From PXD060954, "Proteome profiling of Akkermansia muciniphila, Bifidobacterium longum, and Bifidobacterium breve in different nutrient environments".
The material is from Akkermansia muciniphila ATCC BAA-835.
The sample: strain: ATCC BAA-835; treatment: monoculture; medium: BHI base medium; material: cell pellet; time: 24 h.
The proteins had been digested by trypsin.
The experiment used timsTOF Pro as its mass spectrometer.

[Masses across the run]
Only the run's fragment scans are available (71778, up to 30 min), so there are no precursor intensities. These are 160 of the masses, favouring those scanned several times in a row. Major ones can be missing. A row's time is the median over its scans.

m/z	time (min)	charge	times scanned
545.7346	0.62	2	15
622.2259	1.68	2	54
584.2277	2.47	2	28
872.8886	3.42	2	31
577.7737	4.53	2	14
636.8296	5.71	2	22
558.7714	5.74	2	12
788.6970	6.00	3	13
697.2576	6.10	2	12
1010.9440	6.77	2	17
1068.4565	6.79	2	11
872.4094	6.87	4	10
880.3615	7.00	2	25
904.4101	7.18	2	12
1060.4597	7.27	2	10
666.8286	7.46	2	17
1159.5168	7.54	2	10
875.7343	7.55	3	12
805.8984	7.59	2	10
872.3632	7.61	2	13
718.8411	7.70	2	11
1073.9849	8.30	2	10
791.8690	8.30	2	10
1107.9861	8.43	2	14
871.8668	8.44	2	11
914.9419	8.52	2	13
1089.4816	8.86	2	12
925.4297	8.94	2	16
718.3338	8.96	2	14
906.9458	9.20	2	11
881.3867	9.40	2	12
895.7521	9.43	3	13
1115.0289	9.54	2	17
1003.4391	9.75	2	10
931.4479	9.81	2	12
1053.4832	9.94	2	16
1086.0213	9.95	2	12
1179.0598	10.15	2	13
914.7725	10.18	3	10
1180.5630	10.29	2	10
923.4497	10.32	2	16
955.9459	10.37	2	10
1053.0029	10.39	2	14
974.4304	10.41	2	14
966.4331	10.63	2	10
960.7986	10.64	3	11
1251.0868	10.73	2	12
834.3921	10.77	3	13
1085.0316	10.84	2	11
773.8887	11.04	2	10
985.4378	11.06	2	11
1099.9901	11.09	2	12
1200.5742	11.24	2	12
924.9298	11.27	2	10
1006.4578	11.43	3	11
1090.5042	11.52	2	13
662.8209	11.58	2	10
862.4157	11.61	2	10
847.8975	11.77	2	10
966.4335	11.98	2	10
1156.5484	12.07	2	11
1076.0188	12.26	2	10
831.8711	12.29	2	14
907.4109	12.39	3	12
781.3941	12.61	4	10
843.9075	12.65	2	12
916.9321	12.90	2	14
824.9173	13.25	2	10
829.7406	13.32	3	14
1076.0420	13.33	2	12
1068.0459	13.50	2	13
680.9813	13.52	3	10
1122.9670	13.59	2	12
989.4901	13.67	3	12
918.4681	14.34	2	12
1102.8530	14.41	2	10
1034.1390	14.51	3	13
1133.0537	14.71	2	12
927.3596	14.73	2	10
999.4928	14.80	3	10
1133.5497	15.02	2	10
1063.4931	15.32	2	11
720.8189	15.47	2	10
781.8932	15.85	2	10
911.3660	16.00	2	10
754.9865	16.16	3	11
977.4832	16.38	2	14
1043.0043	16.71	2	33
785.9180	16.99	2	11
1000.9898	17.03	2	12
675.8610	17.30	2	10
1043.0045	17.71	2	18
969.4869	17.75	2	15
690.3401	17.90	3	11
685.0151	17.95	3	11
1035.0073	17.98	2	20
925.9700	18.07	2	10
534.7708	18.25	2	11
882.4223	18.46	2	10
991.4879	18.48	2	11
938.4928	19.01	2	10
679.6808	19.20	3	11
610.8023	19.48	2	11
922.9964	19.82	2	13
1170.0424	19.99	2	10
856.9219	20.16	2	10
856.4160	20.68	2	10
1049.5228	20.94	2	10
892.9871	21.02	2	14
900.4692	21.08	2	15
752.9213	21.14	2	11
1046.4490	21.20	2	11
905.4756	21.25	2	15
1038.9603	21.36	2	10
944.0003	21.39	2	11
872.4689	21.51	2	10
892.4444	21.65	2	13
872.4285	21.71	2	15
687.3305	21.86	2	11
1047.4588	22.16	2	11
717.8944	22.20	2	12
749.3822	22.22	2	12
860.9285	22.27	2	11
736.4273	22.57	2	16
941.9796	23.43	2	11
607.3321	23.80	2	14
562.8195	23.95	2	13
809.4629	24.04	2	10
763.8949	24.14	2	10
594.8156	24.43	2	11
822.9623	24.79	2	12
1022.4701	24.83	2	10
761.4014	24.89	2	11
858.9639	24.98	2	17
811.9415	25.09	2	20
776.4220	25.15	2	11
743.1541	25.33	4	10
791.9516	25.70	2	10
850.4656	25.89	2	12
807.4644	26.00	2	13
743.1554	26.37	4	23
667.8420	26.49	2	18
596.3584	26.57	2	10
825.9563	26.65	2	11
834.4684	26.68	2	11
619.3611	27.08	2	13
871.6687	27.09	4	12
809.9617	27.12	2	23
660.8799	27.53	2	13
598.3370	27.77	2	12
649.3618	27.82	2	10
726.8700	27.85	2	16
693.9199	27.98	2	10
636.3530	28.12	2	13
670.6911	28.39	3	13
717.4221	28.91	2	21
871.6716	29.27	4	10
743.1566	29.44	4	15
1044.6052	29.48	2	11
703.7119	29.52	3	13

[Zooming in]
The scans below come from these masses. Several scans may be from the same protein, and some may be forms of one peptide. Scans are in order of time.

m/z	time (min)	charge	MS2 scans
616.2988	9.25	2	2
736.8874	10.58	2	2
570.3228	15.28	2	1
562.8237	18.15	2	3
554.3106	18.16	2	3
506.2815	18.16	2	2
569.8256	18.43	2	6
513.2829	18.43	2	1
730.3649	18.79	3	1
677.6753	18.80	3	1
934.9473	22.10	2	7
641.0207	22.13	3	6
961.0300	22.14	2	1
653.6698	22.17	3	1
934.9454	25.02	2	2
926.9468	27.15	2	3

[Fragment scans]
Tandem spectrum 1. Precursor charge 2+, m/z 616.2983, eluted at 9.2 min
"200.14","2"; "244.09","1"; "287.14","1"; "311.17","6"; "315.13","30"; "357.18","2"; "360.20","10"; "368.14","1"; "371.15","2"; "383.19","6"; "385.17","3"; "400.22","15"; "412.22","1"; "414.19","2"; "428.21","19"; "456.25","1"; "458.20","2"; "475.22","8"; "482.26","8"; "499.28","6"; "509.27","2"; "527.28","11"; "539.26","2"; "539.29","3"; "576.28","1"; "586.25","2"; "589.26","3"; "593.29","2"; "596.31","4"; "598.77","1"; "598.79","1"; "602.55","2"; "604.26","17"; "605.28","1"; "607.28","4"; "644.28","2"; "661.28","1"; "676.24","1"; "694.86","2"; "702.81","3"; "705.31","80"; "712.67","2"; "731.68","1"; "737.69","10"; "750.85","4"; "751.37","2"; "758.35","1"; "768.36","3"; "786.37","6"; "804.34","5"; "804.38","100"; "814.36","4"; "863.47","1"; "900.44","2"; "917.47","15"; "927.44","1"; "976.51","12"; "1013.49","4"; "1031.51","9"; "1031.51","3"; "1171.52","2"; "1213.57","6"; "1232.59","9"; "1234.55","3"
Fragment ions:
  360.20 y3 +GQR
  475.22 y4 +D
  604.26 y5 +E
  705.31 y6 +T
  804.38 y7 +V
  917.47 y8 +I
  1031.51 y9 +N
  315.13 b3 +AEN
  428.21 b4 +I
  527.28 b5 +V
  458.20 y4-17
  586.25 y5-18
  786.37 y7-18
  900.44 y8-17
  1013.49 y9-18
  509.27 b5-18
  287.14 a3
  400.22 a4
  499.28 a5
  244.09 int(EN)
  456.25 int(ENIV)
Call: AENIVTEDGQR
Match probability: 0.99

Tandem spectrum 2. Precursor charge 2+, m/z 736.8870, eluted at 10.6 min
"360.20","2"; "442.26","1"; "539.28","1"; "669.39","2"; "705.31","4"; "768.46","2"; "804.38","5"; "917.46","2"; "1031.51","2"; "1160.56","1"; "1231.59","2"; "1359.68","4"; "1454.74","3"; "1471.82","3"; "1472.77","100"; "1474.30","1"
Compared with scan 1, the neutral mass is about 241.18 Da heavier. Shared peaks include that scan's y3, y6, y7, y8 and y9. Shifted by that mass: scan 1's b4 to 669.39 (b6 here), b5 to 768.46 (b7 here).
Fragment ions:
  360.20 y3 +GQR
  705.31 y6 +TED
  804.38 y7 +V
  917.46 y8 +I
  1031.51 y9 +N
  1160.56 y10 +E
  1231.59 y11 +A
  1359.68 y12 +K
  442.26 b4
  669.39 b6 +NI
  768.46 b7 +V
  539.28 b5-17
  1472.77 precursor
Call: LKAENIVTEDGQR
Match probability: 0.99

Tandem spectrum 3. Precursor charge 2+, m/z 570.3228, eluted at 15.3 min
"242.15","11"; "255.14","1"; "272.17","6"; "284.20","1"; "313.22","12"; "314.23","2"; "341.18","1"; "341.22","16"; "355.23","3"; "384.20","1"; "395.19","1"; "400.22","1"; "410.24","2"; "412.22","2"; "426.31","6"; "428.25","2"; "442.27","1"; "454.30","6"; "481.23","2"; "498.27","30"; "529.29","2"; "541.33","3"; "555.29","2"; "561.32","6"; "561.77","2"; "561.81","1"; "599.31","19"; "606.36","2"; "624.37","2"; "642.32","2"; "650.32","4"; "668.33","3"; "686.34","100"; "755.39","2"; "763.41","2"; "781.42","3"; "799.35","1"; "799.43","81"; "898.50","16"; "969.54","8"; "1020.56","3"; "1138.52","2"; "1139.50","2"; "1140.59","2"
Fragment ions:
  272.17 y2 +PR
  498.27 y4 +PE
  599.31 y5 +T
  686.34 y6 +S
  799.43 y7 +I
  400.22 y7^2
  898.50 y8 +V
  969.54 y9 +A
  242.15 b3 +GLA
  341.22 b4 +V
  454.30 b5 +I
  541.33 b6 +S
  255.14 y2-17
  481.23 y4-17
  668.33 y6-18
  781.42 y7-18
  624.37 b7-18
  313.22 a4
  426.31 a5
  561.32 precursor-18^2
  561.81 precursor-17^2
  284.20 int(LAV)
Call: GLAVISTPEPR
Match probability: 0.99

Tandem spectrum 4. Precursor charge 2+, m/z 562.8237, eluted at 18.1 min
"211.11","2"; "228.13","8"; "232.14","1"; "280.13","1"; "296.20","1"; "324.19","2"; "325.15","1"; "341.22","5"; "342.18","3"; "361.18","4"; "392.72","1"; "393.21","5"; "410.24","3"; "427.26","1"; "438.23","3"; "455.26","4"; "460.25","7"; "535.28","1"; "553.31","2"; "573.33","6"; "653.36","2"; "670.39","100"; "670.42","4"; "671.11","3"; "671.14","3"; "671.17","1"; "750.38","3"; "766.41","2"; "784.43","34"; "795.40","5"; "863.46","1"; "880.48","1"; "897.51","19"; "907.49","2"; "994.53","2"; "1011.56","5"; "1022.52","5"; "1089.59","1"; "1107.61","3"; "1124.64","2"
Fragment ions:
  232.14 y2 +GR
  361.18 y3 +E
  460.25 y4 +V
  573.33 y5 +L
  670.39 y6 +P
  784.43 y7 +N
  392.72 y7^2
  897.51 y8 +L
  1011.56 y9 +N
  228.13 b2 +LN
  341.22 b3 +L
  455.26 b4 +N
  653.36 y6-17
  880.48 y8-17
  994.53 y9-17
  211.11 b2-17
  324.19 b3-17
  438.23 b4-17
  535.28 b5-17
  427.26 a4
  1124.64 precursor
  342.18 int(NLN)
Call: LNLNPLVEGR
Match probability: 0.99

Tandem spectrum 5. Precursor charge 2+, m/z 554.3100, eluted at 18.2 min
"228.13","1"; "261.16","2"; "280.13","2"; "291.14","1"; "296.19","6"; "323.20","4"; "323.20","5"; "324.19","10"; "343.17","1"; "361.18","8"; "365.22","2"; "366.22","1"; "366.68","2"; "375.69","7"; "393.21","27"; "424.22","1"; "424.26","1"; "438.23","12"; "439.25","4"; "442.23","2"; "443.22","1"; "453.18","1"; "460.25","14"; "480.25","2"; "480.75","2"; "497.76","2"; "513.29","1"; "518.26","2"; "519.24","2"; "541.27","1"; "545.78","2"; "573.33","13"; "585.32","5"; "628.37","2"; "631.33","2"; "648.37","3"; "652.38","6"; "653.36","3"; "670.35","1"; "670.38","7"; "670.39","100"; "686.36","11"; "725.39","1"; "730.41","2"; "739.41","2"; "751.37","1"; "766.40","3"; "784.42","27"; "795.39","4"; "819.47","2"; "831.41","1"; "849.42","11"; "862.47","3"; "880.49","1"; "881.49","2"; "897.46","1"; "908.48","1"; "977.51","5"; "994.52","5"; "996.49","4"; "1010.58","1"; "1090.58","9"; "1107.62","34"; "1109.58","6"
Fragment ions:
  361.18 y3 +EGR
  460.25 y4 +V
  573.33 y5 +L
  670.39 y6 +P
  784.42 y7 +N
  994.52 y9 +N(-nh3)L
  497.76 y9^2
  324.19 b3 +LN(-nh3)L
  438.23 b4 +N
  648.37 b6 +PL
  343.17 y3-18
  443.22 y4-17
  652.38 y6-18
  653.36 y6-17
  880.49 y8-17
  977.51 y9-17
  518.26 b5-17
  730.41 b7-17
  296.19 a3
  1107.62 precursor
  228.13 int(LN)
  424.26 int(NPLV)
  439.25 int(PLVE)
Call: LN(-nh3)LNPLVEGR
Match probability: 0.50

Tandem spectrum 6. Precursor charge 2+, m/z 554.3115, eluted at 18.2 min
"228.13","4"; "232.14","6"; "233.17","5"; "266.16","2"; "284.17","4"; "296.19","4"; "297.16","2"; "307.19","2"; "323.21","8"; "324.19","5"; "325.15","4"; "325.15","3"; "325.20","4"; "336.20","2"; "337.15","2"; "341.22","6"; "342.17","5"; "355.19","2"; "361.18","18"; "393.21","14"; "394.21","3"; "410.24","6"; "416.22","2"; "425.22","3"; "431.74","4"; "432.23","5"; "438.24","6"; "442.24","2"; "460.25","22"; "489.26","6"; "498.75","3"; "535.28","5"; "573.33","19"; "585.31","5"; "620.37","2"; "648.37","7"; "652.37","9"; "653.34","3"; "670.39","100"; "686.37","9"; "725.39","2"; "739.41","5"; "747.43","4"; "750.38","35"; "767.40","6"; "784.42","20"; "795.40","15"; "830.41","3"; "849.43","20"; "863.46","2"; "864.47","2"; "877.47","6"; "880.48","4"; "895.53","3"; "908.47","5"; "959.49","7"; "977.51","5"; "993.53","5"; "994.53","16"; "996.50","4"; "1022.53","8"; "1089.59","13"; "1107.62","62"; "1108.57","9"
Relative to scan 4, the neutral mass is about 17.02 Da lighter. Shared peaks include that scan's b2, b3, y2, y3, y4, y5 and y6. Moved by the same mass: scan 4's b4 to 438.24, y7 to 767.40, y8 to 880.48, y9 to 994.53.
Fragment ions:
  232.14 y2 +GR
  361.18 y3 +E
  460.25 y4 +V
  573.33 y5 +L
  670.39 y6 +P
  767.40 y7 +N(-nh3)
  880.48 y8 +L
  994.53 y9 +N
  228.13 b2 +LN
  341.22 b3 +L
  438.24 b4 +N(-nh3)
  535.28 b5 +P
  648.37 b6 +L
  747.43 b7 +V
  442.24 y4-18
  652.37 y6-18
  750.38 y7-17
  863.46 y8-17
  431.74 y8-18^2
  432.23 y8-17^2
  977.51 y9-17
  489.26 y9-17^2
  323.21 b3-18
  324.19 b3-17
  410.24 a4
  620.37 a6
  1107.62 precursor
Call: LNLN(-nh3)PLVEGR
Match probability: 0.70

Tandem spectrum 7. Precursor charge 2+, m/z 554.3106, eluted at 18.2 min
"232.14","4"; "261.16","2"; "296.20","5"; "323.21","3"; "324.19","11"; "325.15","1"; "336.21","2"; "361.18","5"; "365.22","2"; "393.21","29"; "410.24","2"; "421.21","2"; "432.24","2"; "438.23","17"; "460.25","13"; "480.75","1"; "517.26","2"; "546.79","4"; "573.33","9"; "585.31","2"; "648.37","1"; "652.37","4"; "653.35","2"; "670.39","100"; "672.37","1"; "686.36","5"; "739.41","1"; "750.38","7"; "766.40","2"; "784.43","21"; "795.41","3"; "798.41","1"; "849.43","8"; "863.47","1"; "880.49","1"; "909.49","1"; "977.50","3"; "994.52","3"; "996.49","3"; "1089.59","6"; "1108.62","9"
Relative to scan 4, this peptide measures about 17.03 Da lighter. Shared peaks include that scan's y2, y3, y4, y5, y6 and y7. Shifted by that mass: that scan's b3 to 324.19, b4 to 438.23, y9 to 994.52.
Fragment ions:
  232.14 y2 +GR
  361.18 y3 +E
  460.25 y4 +V
  573.33 y5 +L
  670.39 y6 +P
  784.43 y7 +N
  994.52 y9 +N(-nh3)L
  324.19 b3 +LN(-nh3)L
  438.23 b4 +N
  648.37 b6 +PL
  652.37 y6-18
  653.35 y6-17
  880.49 y8-17
  977.50 y9-17
  421.21 b4-17
  296.20 a3
  410.24 a4
  325.15 int(N(-nh3)LN)
Call: LN(-nh3)LNPLVEGR
Match probability: 0.60
Next best: LNLN(-nh3)PLVEGR - 0.05
The site of the modification is ambiguous.

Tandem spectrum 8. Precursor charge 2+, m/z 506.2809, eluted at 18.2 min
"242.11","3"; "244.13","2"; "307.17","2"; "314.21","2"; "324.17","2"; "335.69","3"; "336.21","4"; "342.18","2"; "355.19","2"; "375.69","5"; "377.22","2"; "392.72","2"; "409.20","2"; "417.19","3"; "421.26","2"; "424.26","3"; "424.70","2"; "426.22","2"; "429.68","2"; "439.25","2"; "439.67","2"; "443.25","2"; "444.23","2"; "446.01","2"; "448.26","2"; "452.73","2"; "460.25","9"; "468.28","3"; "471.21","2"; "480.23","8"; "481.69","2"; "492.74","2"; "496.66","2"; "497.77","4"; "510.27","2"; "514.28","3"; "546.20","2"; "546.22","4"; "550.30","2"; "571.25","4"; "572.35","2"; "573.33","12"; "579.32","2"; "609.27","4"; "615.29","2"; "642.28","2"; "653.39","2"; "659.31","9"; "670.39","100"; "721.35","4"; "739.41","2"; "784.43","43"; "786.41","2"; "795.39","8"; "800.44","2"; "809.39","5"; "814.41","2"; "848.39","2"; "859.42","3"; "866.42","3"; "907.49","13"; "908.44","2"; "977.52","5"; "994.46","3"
Against scan 4, this peptide measures about 113.09 Da lighter. The peaks in common include scan 4's y4, y5, y6, y7 and y7^2. Moved by the same mass: scan 4's b4 to 342.18 (b3 here).
Fragment ions:
  460.25 y4
  573.33 y5 +L
  670.39 y6 +P
  335.69 y6^2
  784.43 y7 +N
  392.72 y7^2
  342.18 b3 +NLN
  324.17 b3-18
  497.77 precursor-17^2
  439.25 int(PLVE)
Call: NLNPLVEGR
Match probability: 0.90

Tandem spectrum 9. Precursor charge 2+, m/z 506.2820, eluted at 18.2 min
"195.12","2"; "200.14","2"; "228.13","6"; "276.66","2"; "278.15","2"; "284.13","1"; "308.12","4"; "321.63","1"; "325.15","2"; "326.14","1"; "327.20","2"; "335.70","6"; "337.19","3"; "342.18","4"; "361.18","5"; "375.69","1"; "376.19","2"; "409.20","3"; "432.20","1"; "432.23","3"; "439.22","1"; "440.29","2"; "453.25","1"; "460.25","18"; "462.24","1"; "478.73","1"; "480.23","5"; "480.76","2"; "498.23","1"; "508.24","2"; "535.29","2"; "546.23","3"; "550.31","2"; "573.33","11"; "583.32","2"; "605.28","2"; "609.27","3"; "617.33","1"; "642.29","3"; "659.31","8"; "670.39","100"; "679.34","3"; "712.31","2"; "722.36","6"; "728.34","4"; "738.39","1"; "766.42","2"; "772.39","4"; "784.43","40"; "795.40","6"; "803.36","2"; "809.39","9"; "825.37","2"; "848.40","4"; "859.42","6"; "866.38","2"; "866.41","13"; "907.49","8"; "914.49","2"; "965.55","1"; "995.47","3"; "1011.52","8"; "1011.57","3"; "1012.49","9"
Same precursor as scan 8 and at about the same time. Recurring here: that scan's b3, y4, y5, y6, y6^2 and y7.
Fragment ions:
  361.18 y3 +EGR
  460.25 y4 +V
  573.33 y5 +L
  670.39 y6 +P
  335.70 y6^2
  784.43 y7 +N
  228.13 b2 +NL
  342.18 b3 +N
  439.22 b4 +P
  766.42 y7-18
  325.15 b3-17
  535.29 b5-17
  200.14 a2
Call: NLNPLVEGR
Match probability: 0.99

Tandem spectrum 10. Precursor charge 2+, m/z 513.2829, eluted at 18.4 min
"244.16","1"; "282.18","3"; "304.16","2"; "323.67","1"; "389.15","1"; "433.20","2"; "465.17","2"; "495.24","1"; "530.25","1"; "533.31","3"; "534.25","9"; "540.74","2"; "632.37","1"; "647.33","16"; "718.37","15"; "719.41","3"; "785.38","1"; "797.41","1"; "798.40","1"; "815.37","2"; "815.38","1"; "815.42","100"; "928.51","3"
Fragment ions:
  304.16 y2 +ER
  433.20 y3 +E
  534.25 y4 +T
  647.33 y5 +L
  718.37 y6 +A
  815.42 y7 +P
  928.51 y8 +I
  797.41 y7-18
  798.40 y7-17
  282.18 int(IPA)
Call: PIPALTEER
Match probability: 0.99

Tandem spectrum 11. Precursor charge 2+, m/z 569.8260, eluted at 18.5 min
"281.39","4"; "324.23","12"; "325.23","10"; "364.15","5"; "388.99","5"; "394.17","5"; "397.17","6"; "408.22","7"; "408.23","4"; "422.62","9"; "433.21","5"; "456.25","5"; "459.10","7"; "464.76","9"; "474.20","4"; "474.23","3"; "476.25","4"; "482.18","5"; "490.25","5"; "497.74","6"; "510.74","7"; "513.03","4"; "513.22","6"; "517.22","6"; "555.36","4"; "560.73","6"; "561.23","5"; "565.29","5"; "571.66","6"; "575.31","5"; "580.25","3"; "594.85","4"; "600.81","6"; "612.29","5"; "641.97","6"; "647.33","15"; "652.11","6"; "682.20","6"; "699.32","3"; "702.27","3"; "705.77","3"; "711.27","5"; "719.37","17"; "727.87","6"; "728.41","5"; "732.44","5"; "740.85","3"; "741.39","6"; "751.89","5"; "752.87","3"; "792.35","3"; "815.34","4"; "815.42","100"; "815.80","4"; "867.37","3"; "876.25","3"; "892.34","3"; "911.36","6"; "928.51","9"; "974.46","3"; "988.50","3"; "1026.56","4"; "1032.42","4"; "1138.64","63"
Compared with scan 10, this peptide measures about 113.09 Da heavier. The peaks in common include that scan's y3, y5, y7 and y8.
Fragment ions:
  433.21 y3 +EER
  647.33 y5 +LT
  815.42 y7 +PA
  408.22 y7^2
  928.51 y8 +I
  464.76 y8^2
  324.23 b3 +LPI
  517.22 y4-17
  1138.64 precursor
Call: LPIPALTEER
Match probability: 0.90

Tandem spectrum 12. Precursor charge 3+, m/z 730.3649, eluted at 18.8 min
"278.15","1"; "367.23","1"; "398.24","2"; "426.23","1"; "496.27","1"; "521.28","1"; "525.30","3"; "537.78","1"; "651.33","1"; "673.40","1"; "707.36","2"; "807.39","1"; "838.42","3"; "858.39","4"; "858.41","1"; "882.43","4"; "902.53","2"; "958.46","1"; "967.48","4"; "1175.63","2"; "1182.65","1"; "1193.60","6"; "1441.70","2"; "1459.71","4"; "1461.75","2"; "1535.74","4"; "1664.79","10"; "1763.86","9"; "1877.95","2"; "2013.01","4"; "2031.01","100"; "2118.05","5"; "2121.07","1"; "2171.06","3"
Fragment ions:
  278.15 y2 +MK
  521.28 y5 +GSV
  858.39 y8 +SSY
  1193.60 y11 +VHV
  1535.74 y14 +NLD
  1664.79 y15 +E
  1763.86 y16 +V
  882.43 y16^2
  967.48 y18^2 +GL
  2031.01 y19 +P
  2118.05 y20 +S
  426.23 b5
  525.30 b6 +V
  2013.01 y19-18
  398.24 a5
  367.23 int(PGLV)
  496.27 int(PGLVE)
Call: ASPGLVENLDVHVSSYGSVMK
Match probability: 0.99

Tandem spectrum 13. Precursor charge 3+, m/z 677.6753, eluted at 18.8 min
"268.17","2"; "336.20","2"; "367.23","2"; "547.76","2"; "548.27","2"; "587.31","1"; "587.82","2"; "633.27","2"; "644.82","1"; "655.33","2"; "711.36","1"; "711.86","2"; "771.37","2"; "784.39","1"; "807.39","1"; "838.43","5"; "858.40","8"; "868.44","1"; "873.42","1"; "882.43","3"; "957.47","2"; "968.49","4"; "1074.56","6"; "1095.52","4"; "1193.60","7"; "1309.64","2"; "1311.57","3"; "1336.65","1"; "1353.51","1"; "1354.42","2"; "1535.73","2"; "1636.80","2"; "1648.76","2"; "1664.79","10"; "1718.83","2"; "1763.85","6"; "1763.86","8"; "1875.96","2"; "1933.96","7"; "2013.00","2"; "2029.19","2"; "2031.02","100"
Compared with scan 12, the neutral mass is about 158.07 Da lighter. The peaks in common include that scan's y8, y11, y14, y15, y16 and y16^2. Shifted by that mass: scan 12's b5 to 268.17 (b3 here), b6 to 367.23 (b4 here).
Fragment ions:
  771.37 y7
  858.40 y8 +S
  957.47 y9 +V
  547.76 y10^2 +H
  1193.60 y11 +V
  711.36 y13^2 +LD
  1535.73 y14 +N
  1664.79 y15 +E
  1763.86 y16 +V
  882.43 y16^2
  1933.96 y18 +GL
  268.17 b3 +PGL
  367.23 b4 +V
  838.43 b8
  1074.56 b10 +VH
  587.31 b11^2 +V
  784.39 b15^2
  873.42 y16-18^2
  1636.80 b16-18
  868.44 b17-18^2
  2031.02 precursor
  336.20 int(VHV)
  587.82 b11^2+i
  711.86 y13^2+i
Call: PGLVENLDVHVSSYGSVMK
Match probability: 0.99

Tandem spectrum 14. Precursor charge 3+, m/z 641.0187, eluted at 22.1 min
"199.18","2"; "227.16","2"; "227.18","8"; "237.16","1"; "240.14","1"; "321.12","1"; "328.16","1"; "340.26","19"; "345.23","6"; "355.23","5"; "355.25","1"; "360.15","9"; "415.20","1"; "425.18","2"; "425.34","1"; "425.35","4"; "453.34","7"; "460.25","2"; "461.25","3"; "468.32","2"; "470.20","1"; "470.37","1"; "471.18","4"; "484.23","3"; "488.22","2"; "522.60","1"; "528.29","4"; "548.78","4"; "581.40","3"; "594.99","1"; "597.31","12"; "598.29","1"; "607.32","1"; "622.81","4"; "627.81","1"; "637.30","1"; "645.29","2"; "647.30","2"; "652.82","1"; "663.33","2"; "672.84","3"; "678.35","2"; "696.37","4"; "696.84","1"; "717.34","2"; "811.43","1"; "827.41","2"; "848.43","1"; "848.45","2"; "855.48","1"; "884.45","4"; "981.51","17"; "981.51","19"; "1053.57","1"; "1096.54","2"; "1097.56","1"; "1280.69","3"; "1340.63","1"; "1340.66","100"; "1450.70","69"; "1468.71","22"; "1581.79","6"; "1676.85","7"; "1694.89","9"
Fragment ions:
  345.23 y3 +IGR
  460.25 y4 +D
  597.31 y5 +H
  696.37 y6 +V
  884.45 y8 +ST
  981.51 y9 +P
  1096.54 y10 +D
  548.78 y10^2
  1340.66 y12 +PF
  1468.71 y13 +Q
  1581.79 y14 +I
  1694.89 y15 +L
  227.18 b2 +LI
  340.26 b3 +L
  453.34 b4 +I
  581.40 b5 +Q
  1450.70 y13-18
  1676.85 y15-18
  199.18 a2
  425.35 a4
  355.23 int(LIQ)
  360.15 int(PFD)
  645.29 int(PFDPST)
Call: LILIQPFDPSTVHDIGR
Match probability: 0.99

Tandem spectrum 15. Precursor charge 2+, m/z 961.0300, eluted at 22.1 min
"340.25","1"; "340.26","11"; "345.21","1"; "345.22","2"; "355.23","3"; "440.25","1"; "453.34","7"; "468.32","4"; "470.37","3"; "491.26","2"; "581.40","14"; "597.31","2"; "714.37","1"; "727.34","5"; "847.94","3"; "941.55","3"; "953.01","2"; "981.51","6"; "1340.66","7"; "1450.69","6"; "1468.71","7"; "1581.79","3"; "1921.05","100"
Same neutral mass as scan 14, at another charge and at about the same time. Recurring here: scan 14's b4, b5, y3, y5, y9, y12, y13 and y14.
Fragment ions:
  345.22 y3 +IGR
  597.31 y5 +HD
  981.51 y9
  491.26 y9^2
  1340.66 y12 +PFD
  1468.71 y13 +Q
  1581.79 y14 +I
  847.94 y15^2 +L
  340.26 b3 +LIL
  453.34 b4 +I
  581.40 b5 +Q
  1450.69 y13-18
  1921.05 precursor
  355.23 int(LIQ)
  468.32 int(ILIQ)
Call: LILIQPFDPSTVHDIGR
Match probability: 0.90

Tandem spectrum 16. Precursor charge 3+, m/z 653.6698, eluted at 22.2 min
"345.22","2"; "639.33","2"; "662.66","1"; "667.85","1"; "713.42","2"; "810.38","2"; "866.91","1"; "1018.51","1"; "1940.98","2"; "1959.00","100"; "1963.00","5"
Fragment ions:
  345.22 y3 +IGR
  810.38 y14^2
  866.91 y15^2 +L
  1959.00 precursor
Call: LILIQPFDPSTVHDIGR, carrying a calcium ion in place of two protons (+37.947 Da) at an undetermined site
Match probability: 0.40

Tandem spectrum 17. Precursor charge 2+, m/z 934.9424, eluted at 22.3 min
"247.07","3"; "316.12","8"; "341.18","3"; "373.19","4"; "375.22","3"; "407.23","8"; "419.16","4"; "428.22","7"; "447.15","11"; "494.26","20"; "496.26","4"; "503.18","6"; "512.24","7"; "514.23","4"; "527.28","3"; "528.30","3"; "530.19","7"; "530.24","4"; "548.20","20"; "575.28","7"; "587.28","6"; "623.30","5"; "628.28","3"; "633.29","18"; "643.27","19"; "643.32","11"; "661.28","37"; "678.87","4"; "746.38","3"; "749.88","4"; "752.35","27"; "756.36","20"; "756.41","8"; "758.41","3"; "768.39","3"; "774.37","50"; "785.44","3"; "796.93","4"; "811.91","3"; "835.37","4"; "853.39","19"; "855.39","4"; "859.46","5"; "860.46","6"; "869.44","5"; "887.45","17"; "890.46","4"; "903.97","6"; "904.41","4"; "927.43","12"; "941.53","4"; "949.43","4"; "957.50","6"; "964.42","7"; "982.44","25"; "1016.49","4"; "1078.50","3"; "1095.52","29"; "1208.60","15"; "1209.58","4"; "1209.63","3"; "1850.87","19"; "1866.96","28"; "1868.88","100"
Fragment ions:
  407.23 y3 +M(ox)LK
  494.26 y4 +S
  623.30 y5 +E
  752.35 y6 +E
  853.39 y7 +T
  982.44 y8 +E
  1095.52 y9 +L
  1208.60 y10 +L
  811.91 y14^2
  247.07 b2 +MD
  447.15 b4 +AE
  548.20 b5 +T
  661.28 b6 +L
  774.37 b7 +L
  887.45 b8 +L
  1016.49 b9 +E
  835.37 y7-18
  964.42 y8-18
  1078.50 y9-17
  530.19 b5-18
  643.27 b6-18
  756.36 b7-18
  633.29 a6
  859.46 a8
  1868.88 precursor
  860.46 a8+i
Call: MDAETLLLETEESM(ox)LK
Match probability: 0.99

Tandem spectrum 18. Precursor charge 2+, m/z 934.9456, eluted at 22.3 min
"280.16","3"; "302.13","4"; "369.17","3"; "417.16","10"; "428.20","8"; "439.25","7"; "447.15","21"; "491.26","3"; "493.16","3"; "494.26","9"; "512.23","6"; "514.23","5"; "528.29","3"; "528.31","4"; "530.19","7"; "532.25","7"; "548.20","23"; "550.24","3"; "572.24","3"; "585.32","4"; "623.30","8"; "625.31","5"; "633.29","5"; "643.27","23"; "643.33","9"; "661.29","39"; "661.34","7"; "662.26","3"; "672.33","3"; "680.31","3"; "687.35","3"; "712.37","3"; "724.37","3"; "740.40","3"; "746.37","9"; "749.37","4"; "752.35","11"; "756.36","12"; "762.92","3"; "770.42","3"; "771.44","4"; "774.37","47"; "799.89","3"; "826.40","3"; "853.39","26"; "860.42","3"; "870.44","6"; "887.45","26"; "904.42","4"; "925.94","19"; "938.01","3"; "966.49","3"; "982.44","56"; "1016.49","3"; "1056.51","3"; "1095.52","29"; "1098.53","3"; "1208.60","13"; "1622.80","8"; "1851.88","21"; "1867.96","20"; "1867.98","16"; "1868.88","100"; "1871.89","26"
Same precursor as scan 17 and at about the same time. Shared peaks include that scan's b9, y4, y5, y6, y7, y8, y9 and y10.
Fragment ions:
  494.26 y4
  623.30 y5 +E
  752.35 y6 +E
  853.39 y7 +T
  982.44 y8 +E
  1095.52 y9 +L
  1208.60 y10 +L
  661.34 y11^2 +L
  1622.80 y14 +AET
  447.15 b4
  548.20 b5 +T
  661.29 b6 +L
  774.37 b7 +L
  887.45 b8 +L
  1016.49 b9 +E
  860.42 y15-18^2
  530.19 b5-18
  643.27 b6-18
  756.36 b7-18
  633.29 a6
  746.37 a7
  925.94 precursor-18^2
  1868.88 precursor
  302.13 int(AET)
  417.16 int(DAET)
  493.16 int(EESM(ox))
Call: MDAETLLLETEESM(ox)LK
Match probability: 0.99

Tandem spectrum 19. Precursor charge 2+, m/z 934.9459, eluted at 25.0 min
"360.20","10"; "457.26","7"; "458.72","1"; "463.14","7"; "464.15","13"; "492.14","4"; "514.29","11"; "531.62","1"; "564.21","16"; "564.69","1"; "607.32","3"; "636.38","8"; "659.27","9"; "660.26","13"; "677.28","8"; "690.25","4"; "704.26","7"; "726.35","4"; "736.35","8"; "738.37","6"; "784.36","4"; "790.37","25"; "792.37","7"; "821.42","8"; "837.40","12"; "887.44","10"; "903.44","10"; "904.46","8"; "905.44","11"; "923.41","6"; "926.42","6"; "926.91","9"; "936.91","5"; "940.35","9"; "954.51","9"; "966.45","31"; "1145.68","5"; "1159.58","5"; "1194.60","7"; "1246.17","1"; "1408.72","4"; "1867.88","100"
Fragment ions:
  607.32 y5
  736.35 y6 +E
  837.40 y7 +T
  966.45 y8 +E
  463.14 b4
  564.21 b5 +T
  677.28 b6 +L
  790.37 b7 +L
  903.44 b8 +L
  659.27 b6-18
  926.42 precursor-17^2
Call: M(ox)DAETLLLETEESMLK
Match probability: 0.99

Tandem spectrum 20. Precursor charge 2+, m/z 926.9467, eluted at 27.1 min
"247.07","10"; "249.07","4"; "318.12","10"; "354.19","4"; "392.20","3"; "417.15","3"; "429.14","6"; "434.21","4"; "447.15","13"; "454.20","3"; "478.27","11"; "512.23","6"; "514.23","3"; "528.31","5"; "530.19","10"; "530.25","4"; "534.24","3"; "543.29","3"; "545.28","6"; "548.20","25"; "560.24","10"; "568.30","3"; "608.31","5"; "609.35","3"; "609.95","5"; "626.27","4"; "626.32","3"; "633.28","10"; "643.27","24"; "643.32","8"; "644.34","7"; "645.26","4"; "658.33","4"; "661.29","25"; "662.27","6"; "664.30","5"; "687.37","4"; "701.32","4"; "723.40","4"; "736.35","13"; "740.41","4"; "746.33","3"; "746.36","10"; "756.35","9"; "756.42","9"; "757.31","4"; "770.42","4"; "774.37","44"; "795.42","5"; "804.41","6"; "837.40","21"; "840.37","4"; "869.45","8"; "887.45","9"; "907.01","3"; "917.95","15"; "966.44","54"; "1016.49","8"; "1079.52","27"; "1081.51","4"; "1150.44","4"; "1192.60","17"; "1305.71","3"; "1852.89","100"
Compared with scan 17, the neutral mass is about 15.99 Da lighter. The peaks in common include scan 17's b2, b4, b5, b6, b7, b8 and b9. Shifted by that mass: that scan's y4 to 478.27, y6 to 736.35, y7 to 837.40, y8 to 966.44, y9 to 1079.52.
Fragment ions:
  478.27 y4
  736.35 y6 +EE
  837.40 y7 +T
  966.44 y8 +E
  1079.52 y9 +L
  1192.60 y10 +L
  1305.71 y11 +L
  247.07 b2 +MD
  318.12 b3 +A
  447.15 b4 +E
  548.20 b5 +T
  661.29 b6 +L
  774.37 b7 +L
  887.45 b8 +L
  1016.49 b9 +E
  644.34 y11-18^2
  429.14 b4-18
  530.19 b5-18
  643.27 b6-18
  756.35 b7-18
  869.45 b8-18
  917.95 precursor-18^2
  1852.89 precursor
Call: MDAETLLLETEESMLK
Match probability: 0.99

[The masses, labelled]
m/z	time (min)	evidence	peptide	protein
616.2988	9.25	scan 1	AENIVTEDGQR	frr
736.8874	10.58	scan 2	LKAENIVTEDGQR	frr
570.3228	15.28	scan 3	GLAVISTPEPR	frr
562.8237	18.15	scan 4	LNLNPLVEGR	frr
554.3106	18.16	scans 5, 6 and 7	LNLN(-nh3)PLVEGR (uncertain)	frr, if the peptide is right
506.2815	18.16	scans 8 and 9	NLNPLVEGR	frr
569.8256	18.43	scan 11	LPIPALTEER	frr
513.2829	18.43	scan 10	PIPALTEER	frr
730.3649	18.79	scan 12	ASPGLVENLDVHVSSYGSVMK	frr
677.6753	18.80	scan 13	PGLVENLDVHVSSYGSVMK	frr
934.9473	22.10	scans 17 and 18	MDAETLLLETEESM(ox)LK	frr
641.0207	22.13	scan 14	LILIQPFDPSTVHDIGR	frr
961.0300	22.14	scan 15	LILIQPFDPSTVHDIGR	frr
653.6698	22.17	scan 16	LILIQPFDPSTVHDIGR with a calcium ion in place of two protons (+37.947 Da) (unlocalised) (only a guess)	frr, if the peptide is right
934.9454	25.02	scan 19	M(ox)DAETLLLETEESMLK	frr
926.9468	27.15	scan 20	MDAETLLLETEESMLK	frr

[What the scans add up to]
- Scans 1, 2, 3, 4, 8, 9, 10, 11, 12, 13, 14, 15, 17, 18, 19 and 20: 11 peptides of Ribosome-recycling factor (frr, B2UKL9). These scans cover residues 1-16, 33-53, 56-83, 90-99, 103-112 and 145-157 of its 188 residues. Scans 5, 6, 7 and 16 may belong here too.